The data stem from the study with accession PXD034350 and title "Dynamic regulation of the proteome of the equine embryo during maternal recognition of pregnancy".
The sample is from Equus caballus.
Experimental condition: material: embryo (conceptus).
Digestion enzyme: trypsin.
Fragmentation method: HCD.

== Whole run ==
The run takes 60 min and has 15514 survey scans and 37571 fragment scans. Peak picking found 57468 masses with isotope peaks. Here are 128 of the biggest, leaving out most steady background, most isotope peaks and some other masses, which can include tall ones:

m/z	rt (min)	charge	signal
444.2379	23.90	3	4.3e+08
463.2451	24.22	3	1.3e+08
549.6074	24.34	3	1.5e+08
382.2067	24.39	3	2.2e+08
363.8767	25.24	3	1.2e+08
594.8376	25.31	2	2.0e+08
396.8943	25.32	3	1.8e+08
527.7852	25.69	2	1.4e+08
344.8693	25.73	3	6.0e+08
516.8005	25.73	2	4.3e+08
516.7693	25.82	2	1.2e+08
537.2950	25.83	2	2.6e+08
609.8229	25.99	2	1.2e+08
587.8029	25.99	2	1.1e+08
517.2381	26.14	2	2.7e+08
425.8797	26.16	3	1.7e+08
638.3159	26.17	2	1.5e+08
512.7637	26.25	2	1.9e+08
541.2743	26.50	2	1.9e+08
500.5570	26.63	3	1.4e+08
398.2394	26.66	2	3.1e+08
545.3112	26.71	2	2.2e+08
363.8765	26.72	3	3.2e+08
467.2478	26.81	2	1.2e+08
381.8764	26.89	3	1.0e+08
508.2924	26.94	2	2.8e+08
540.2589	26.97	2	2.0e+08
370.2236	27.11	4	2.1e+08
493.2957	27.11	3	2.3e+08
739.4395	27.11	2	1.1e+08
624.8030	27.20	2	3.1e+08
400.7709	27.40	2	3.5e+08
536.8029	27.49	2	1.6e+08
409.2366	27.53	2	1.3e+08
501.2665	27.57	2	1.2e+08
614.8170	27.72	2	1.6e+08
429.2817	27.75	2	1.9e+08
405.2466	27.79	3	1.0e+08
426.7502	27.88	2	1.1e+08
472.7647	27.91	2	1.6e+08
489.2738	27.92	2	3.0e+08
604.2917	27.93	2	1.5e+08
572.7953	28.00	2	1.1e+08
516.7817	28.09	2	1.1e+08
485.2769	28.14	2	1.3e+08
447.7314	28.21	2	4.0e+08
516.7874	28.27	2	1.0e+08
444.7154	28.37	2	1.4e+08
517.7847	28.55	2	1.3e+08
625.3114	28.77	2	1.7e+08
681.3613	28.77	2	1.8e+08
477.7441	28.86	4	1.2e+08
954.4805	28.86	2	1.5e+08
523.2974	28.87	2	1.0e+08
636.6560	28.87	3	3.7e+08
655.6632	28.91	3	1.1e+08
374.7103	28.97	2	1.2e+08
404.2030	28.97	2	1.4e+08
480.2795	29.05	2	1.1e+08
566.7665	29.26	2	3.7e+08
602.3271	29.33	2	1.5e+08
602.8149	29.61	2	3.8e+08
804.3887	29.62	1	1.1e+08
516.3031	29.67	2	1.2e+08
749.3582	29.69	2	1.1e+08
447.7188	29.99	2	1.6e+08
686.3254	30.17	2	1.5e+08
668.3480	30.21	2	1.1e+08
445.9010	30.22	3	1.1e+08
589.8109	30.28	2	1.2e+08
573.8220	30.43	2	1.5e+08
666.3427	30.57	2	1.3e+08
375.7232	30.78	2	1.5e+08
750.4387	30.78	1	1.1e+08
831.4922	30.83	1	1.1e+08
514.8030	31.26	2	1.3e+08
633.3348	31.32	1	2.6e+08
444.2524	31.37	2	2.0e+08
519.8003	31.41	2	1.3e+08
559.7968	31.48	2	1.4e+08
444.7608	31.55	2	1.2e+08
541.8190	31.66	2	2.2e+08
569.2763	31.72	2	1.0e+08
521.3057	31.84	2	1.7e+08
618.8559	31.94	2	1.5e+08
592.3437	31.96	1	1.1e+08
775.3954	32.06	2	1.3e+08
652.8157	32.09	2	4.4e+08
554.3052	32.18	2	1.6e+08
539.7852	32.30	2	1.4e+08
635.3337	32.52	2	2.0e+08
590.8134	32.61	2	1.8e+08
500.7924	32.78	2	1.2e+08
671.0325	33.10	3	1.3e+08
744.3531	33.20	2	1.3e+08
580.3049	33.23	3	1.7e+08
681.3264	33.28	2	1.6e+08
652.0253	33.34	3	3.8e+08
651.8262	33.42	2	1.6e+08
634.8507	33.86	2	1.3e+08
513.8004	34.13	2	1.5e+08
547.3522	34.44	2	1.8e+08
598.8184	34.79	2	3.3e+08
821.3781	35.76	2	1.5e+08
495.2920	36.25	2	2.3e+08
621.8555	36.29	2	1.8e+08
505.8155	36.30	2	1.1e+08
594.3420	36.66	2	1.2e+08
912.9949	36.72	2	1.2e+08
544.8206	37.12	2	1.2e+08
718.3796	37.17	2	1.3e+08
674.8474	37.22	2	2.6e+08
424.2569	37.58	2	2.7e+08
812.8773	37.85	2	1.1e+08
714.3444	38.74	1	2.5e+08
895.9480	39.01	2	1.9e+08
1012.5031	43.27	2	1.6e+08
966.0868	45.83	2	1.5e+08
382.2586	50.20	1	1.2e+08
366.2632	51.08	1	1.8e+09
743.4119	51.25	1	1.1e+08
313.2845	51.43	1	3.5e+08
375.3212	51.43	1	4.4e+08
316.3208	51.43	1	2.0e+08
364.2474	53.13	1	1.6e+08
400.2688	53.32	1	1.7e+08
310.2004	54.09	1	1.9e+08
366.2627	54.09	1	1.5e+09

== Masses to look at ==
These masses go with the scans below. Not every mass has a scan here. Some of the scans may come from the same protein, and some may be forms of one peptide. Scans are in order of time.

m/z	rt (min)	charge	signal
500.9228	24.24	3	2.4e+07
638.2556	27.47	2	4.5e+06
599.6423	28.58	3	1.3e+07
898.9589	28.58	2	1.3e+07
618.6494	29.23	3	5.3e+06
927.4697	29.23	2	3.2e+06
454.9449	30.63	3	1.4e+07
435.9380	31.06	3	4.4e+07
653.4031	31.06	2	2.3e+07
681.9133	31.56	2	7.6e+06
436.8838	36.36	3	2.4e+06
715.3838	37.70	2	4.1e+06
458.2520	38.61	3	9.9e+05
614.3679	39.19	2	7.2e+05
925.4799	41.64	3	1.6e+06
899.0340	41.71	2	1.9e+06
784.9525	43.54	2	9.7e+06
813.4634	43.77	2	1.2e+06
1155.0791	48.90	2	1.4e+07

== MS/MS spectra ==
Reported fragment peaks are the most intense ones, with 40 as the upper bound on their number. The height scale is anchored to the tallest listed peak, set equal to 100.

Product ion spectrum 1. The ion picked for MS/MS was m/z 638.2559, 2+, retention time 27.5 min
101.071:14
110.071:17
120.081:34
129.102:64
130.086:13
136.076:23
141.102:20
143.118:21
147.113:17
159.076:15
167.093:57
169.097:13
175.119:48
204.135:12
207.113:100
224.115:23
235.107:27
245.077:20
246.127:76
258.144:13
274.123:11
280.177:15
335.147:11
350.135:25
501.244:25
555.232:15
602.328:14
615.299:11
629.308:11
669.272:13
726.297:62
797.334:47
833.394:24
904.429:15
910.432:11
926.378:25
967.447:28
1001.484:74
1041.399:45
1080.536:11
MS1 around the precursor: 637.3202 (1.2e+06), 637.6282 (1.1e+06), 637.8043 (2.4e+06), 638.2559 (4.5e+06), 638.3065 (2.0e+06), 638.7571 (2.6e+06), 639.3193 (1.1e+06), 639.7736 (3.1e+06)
Top candidate: SFDEAGNGYC[+57.0215]R
Certainty: 99%
Peak labels: 120.081 immonium F, 136.076 immonium Y, 175.119 y1, 207.113 a2, 235.107 b2, 245.077 int DE, 335.147 y2, 350.135 b3, 555.232 y4, 669.272 y5, 726.297 y6, 797.334 y7, 926.378 y8, 1041.399 y9

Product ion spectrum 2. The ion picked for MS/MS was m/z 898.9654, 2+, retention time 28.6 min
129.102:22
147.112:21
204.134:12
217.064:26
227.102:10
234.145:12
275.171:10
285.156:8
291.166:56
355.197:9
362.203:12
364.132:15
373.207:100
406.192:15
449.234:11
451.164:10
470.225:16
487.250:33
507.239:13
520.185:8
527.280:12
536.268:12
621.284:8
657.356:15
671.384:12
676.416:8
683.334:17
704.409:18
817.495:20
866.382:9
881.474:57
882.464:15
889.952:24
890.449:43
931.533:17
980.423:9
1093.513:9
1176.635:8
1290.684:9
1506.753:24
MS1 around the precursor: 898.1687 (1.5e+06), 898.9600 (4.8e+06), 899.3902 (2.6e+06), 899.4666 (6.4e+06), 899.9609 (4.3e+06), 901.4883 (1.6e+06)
Top candidate: RVYATILNSGTNTDGSK
Certainty: 90%
Peak labels: 129.102 y1-H2O, 147.112 y1, 234.145 y2, 291.166 y3, 406.192 y4, 507.239 y5, 621.284 y6, 676.416 a6, 704.409 b6, 817.495 b7, 866.382 y9, 889.952 precursor-H2O++, 890.449 precursor-NH3++, 931.533 b8, 980.423 y10, 1093.513 y11, 1176.635 b11, 1290.684 b12, 1506.753 b14

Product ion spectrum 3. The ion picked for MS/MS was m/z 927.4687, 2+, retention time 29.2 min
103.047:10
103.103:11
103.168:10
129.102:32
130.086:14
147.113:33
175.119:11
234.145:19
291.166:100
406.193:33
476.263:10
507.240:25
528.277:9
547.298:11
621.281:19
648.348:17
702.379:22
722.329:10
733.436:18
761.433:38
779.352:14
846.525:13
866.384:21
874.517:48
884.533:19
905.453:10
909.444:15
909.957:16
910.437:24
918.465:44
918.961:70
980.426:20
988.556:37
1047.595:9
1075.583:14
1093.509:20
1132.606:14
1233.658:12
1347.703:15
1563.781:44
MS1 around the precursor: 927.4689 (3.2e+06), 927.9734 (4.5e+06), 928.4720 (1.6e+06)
Relative to scan 2, the neutral mass is about 57.01 Da heavier. Recurring here: scan 2's y2, y3, y4, y5, y6, y9, y10 and y11. Shifted by that mass: that scan's b6 to 761.433, b7 to 874.517, b8 to 988.556, b11 to 1233.658, b12 to 1347.703.
Top candidate: [+57.0215]-RVYATILNSGTNTDGSK
Certainty: 65%
Competing matches: other - 35%
Peak labels: 129.102 y1-H2O, 130.086 y1-NH3, 147.113 y1, 234.145 y2, 291.166 y3, 406.193 y4, 476.263 b3, 507.240 y5, 547.298 b4, 621.281 y6, 648.348 b5, 722.329 y7, 733.436 a6, 761.433 b6, 779.352 y8, 866.384 y9, 874.517 b7, 918.465 precursor-H2O++, 918.961 precursor-NH3++, 980.426 y10, 988.556 b8, 1047.595 a9, 1075.583 b9, 1093.509 y11, 1132.606 b10, 1233.658 b11, 1347.703 b12, 1563.781 b14

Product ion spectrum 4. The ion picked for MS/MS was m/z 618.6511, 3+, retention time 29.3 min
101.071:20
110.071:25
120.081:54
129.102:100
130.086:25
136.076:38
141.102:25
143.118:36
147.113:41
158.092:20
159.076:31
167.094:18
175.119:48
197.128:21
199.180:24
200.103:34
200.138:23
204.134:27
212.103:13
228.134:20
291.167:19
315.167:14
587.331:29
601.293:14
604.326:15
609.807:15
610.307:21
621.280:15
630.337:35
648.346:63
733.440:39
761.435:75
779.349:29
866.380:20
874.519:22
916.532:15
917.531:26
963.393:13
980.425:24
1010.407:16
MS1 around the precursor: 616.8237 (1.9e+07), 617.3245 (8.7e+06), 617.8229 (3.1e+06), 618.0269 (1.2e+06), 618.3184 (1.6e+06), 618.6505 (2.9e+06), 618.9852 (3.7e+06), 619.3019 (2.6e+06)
Against scan 2, the neutral mass is about 57.02 Da heavier. Shared peaks include scan 2's y1, y3, y6, y9 and y10. Moved by the same mass: scan 2's b6 to 761.435, b7 to 874.519.
Top candidate: [+57.0215]-RVYATILNSGTNTDGSK
Certainty: 70%
Competing matches: other - 30%
Peak labels: 129.102 y1-H2O, 130.086 y1-NH3, 136.076 immonium Y, 147.113 y1, 291.167 y3, 315.167 int LNS, 621.280 y6, 630.337 b5-H2O, 648.346 b5, 733.440 a6, 761.435 b6, 779.349 y8, 866.380 y9, 874.519 b7, 963.393 y10-NH3, 980.425 y10

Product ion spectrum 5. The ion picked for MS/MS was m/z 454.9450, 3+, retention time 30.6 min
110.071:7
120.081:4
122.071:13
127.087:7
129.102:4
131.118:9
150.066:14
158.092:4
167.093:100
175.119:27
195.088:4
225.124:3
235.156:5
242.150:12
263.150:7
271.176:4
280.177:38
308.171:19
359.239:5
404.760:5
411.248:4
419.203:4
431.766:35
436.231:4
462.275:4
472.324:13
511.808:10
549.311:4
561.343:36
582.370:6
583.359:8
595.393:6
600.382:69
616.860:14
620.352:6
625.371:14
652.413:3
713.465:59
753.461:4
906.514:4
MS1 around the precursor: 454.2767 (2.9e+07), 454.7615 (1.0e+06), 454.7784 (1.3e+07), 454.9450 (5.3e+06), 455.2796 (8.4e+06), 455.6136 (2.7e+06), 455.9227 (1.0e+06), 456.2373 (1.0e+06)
Top candidate: LQVVD[+57.0215]RPLPIR
Certainty: 35%
Competing matches: other - 65%
Peak labels: 158.092 y1-NH3, 175.119 y1, 225.124 b2-NH3, 242.150 b2, 271.176 y2-NH3, 462.275 y7++, 511.808 y8++, 561.343 y9++, 595.393 y5, 616.860 y10-NH3++, 625.371 y10++, 906.514 y7-NH3

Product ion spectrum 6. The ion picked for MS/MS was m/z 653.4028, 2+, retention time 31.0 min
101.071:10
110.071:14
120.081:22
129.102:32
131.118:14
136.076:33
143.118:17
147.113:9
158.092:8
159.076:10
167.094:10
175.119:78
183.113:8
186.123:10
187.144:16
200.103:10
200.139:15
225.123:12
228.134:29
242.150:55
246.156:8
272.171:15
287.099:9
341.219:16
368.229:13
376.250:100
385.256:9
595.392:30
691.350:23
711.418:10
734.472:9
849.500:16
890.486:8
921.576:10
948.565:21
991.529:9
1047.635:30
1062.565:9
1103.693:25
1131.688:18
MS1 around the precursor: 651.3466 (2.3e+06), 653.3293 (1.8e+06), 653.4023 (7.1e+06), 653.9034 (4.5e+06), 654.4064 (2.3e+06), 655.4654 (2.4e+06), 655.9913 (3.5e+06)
Top candidate: LQVVDRPLPIR
Certainty: 99%
Peak labels: 101.071 immonium Q, 158.092 y1-NH3, 175.119 y1, 200.139 int QV-CO, 225.123 b2-NH3, 228.134 int QV, 242.150 b2, 341.219 b3, 368.229 y3-NH3, 376.250 y6++, 385.256 y3, 595.392 y5, 711.418 b6, 734.472 y6-NH3, 849.500 y7-NH3, 948.565 y8-NH3, 1047.635 y9-NH3, 1103.693 a10, 1131.688 b10

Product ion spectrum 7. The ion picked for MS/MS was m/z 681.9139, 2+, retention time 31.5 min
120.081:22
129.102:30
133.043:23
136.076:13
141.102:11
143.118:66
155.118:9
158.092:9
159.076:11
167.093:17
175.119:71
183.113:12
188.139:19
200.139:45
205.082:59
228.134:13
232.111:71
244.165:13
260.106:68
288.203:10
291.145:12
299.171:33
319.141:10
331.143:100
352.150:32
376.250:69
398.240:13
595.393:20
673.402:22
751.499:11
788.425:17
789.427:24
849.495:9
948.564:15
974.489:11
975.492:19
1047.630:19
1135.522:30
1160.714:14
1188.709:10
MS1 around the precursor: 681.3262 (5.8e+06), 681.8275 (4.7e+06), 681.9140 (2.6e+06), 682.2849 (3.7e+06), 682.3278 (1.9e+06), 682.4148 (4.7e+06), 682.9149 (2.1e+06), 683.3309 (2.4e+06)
Against scan 6, the neutral mass is about 57.02 Da heavier. The peaks in common include scan 6's y1, y5 and y6++. Moved by the same mass: scan 6's b2 to 299.171, b3 to 398.240, b10 to 1188.709.
Top candidate: [+57.0215]-LQVVDRPLPIR
Certainty: 70%
Competing matches: other - 30%
Peak labels: 143.118 a1, 158.092 y1-NH3, 175.119 y1, 288.203 y2, 299.171 b2, 376.250 y6++, 398.240 b3, 595.393 y5, 673.402 precursor-NH3++, 751.499 y6, 849.495 y7-NH3, 948.564 y8-NH3, 1047.630 y9-NH3, 1160.714 a10, 1188.709 b10

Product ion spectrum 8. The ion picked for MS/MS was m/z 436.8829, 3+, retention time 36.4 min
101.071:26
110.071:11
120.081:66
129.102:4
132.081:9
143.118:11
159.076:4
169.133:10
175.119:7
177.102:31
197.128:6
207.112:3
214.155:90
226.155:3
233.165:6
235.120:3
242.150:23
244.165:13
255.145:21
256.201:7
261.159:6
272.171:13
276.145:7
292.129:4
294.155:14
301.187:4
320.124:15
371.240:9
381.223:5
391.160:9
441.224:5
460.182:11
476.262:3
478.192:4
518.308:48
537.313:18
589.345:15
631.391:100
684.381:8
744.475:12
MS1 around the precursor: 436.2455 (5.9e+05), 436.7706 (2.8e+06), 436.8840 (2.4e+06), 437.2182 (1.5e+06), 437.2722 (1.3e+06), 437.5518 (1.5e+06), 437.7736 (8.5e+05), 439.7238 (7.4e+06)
Top candidate: [+57.0215]-FDASFFGVHPK
Certainty: 50%
Competing matches: FD[+57.0215]ASFFGVHPK - 20%; other - 30%
The fragments leave the site open.
Peak labels (top candidate): 110.071 immonium H, 120.081 immonium F, 129.102 y1-H2O, 177.102 a1, 226.155 y2-H2O, 244.165 y2, 292.129 a2, 294.155 int GVH, 320.124 b2, 381.223 y3, 391.160 b3, 441.224 int FGVH, 460.182 b4-H2O, 478.192 b4, 537.313 y5, 684.381 y6

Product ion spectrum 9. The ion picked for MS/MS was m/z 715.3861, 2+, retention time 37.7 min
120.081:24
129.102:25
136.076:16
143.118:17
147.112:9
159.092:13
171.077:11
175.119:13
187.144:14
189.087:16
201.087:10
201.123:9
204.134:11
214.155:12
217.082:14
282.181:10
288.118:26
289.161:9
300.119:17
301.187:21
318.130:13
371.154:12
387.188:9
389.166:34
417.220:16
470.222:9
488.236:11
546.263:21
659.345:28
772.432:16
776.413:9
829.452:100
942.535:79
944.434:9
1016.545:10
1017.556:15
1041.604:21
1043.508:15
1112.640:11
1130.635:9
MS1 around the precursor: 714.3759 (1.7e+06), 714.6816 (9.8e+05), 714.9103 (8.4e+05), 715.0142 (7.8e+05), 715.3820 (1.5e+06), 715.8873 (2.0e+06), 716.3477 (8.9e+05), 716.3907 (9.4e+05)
Top candidate: no peptide assigned

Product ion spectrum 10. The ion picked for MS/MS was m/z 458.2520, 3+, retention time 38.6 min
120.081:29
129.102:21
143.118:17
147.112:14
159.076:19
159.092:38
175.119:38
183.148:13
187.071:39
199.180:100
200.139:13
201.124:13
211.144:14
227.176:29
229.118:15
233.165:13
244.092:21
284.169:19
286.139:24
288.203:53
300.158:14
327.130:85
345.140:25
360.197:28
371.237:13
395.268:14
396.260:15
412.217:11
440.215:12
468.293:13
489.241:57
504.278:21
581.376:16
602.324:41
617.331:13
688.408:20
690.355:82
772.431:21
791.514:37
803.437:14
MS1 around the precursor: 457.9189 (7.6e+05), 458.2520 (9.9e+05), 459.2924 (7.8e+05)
Top candidate: TSEAVLGLLEQGR
Certainty: 90%
Peak labels: 175.119 y1, 360.197 y3, 489.241 y4, 602.324 y5, 772.431 y7

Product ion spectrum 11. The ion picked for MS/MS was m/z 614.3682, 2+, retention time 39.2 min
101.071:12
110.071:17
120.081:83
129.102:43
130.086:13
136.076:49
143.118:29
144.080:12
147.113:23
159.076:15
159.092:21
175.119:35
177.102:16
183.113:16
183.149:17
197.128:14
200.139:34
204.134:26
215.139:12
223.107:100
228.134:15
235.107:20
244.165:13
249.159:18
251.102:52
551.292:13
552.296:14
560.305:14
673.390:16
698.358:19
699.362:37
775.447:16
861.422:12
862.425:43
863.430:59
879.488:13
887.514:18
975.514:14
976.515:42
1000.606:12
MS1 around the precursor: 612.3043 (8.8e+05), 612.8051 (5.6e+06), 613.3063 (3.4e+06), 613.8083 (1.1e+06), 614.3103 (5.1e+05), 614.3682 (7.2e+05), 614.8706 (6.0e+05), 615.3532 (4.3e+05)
Top candidate: QVITLLNE[+57.0215]LK
Certainty: 70%
Competing matches: other - 30%
Peak labels: 101.071 a1, 129.102 y1-H2O, 130.086 y1-NH3, 147.113 y1, 200.139 a2, 228.134 b2, 560.305 y4, 673.390 y5, 887.514 y7, 1000.606 y8

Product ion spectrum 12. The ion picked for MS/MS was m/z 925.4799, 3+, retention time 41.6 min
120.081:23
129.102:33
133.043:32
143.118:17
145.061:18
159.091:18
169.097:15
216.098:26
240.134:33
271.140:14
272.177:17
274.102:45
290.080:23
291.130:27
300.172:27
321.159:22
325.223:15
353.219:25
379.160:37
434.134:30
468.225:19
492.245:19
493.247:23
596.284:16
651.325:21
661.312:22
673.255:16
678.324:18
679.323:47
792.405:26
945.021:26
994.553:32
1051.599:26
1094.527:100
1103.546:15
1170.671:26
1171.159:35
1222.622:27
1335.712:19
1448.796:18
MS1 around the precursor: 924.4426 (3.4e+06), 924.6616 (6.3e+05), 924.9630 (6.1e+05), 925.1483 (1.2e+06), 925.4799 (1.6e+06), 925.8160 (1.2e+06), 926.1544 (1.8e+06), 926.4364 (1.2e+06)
Top candidate: unknown

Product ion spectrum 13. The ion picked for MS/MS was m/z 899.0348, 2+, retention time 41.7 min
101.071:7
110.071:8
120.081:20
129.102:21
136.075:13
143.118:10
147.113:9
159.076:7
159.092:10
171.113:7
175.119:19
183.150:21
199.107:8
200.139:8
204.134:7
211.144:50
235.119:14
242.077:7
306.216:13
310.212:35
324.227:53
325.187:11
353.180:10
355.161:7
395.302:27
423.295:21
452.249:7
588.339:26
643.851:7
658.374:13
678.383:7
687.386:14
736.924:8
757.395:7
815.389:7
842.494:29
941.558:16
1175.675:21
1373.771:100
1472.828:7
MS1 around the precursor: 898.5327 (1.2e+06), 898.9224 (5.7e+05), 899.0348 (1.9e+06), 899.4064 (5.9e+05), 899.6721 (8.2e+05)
Top candidate: LPLVPTPHVALPC[+57.0215]LLR via the M+1 peak
Certainty: 99%
Peak labels: 110.071 immonium H, 143.118 int VA-CO, 171.113 int VA, 175.119 y1, 183.150 a2, 199.107 int PT, 211.144 b2, 235.119 int PH, 306.216 b3-H2O, 310.212 int PLV, 324.227 b3, 395.302 a4, 423.295 b4, 588.339 y10++, 658.374 y5, 678.383 y12-H2O++, 687.386 y12++, 736.924 y13++, 842.494 y7, 941.558 y8, 1175.675 y10, 1373.771 y12, 1472.828 y13

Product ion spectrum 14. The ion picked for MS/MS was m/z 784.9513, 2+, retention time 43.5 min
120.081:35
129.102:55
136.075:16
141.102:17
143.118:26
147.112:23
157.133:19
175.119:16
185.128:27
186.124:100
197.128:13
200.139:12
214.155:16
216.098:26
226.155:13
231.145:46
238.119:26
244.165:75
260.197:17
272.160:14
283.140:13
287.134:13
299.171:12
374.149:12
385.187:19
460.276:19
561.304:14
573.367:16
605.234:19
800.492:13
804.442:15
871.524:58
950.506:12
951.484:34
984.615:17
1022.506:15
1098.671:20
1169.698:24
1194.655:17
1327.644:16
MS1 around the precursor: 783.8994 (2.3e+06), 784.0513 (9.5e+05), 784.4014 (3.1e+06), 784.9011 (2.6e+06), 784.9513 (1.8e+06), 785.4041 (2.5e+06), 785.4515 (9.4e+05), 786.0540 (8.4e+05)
Top candidate: LASQANIAQVLAELK
Certainty: 99%
Peak labels: 129.102 y1-H2O, 147.112 y1, 157.133 a2, 185.128 b2, 244.165 a3, 260.197 y2, 272.160 b3, 287.134 int ASQ, 299.171 int ANI, 460.276 y4, 573.367 y5, 800.492 y7, 871.524 y8, 984.615 y9, 1169.698 y11

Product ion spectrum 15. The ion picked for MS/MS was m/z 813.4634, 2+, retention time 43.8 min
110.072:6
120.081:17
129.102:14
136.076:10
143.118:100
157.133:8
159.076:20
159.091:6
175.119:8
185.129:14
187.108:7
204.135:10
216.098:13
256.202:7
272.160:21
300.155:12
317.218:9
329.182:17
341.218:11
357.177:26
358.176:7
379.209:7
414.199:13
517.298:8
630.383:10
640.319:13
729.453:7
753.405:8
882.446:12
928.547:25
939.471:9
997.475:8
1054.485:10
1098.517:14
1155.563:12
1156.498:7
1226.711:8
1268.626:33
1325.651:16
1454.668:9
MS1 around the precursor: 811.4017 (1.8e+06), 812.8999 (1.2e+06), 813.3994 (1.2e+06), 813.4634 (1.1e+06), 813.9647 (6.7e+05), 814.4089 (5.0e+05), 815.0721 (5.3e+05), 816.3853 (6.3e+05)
Top candidate: no reliable match

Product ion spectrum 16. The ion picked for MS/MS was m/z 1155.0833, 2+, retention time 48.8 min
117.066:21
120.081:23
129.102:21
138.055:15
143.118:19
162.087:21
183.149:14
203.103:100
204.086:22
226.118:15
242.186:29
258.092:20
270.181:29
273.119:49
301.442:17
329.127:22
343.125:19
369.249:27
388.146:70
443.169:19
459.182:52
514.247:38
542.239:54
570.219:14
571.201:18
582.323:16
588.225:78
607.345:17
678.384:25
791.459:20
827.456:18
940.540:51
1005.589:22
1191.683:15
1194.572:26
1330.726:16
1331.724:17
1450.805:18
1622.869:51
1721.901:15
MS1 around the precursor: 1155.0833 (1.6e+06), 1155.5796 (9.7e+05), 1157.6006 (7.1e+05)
Top candidate: [+57.0215]-SQDAEVGDGTTSVTLLAAEFLK
Certainty: 65%
Competing matches: other - 35%
Peak labels: 117.066 a1, 120.081 immonium F, 129.102 y1-H2O, 203.103 int TT, 242.186 y2-H2O, 273.119 b2, 369.249 int LLAA, 388.146 b3, 459.182 b4, 570.219 b5-H2O, 571.201 b5-NH3, 588.225 b5, 607.345 y5, 678.384 y6, 791.459 y7, 1005.589 y9, 1191.683 y11, 1450.805 y14, 1622.869 y16, 1721.901 y17

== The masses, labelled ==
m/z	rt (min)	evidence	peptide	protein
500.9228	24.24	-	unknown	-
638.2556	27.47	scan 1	SFDEAGNGYC[+57.0215]R	FASN
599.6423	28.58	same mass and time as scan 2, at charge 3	RVYATILNSGTNTDGSK	FASN
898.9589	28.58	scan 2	RVYATILNSGTNTDGSK	FASN
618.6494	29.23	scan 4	[+57.0215]-RVYATILNSGTNTDGSK (uncertain)	FASN, if the peptide is right
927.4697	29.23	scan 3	[+57.0215]-RVYATILNSGTNTDGSK (uncertain)	FASN, if the peptide is right
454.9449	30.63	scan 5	LQVVD[+57.0215]RPLPIR (only a guess)	FASN, if the peptide is right
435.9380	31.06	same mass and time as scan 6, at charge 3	LQVVDRPLPIR	FASN
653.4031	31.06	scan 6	LQVVDRPLPIR	FASN
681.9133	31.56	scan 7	[+57.0215]-LQVVDRPLPIR (uncertain)	FASN, if the peptide is right
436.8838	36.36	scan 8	[+57.0215]-FDASFFGVHPK (uncertain)	FASN, if the peptide is right
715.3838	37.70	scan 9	unknown	-
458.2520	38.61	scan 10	TSEAVLGLLEQGR	FASN
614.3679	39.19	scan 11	QVITLLNE[+57.0215]LK (uncertain)	ACAA1, if the peptide is right
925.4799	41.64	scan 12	unknown	-
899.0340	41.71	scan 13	LPLVPTPHVALPC[+57.0215]LLR via the M+1 peak	FASN
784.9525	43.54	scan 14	LASQANIAQVLAELK	AP2B1
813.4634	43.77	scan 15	unknown	-
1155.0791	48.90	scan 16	[+57.0215]-SQDAEVGDGTTSVTLLAAEFLK (uncertain)	CCT7, if the peptide is right

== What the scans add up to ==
- Scans 1, 2, 6, 10 and 13: 5 peptides of Fatty acid synthase (FASN, F7DDN1). These scans cover residues 292-302, 319-335, 452-462, 488-503 and 508-520 of its 2594 residues. Scans 3, 4, 5, 7 and 8 may belong here too.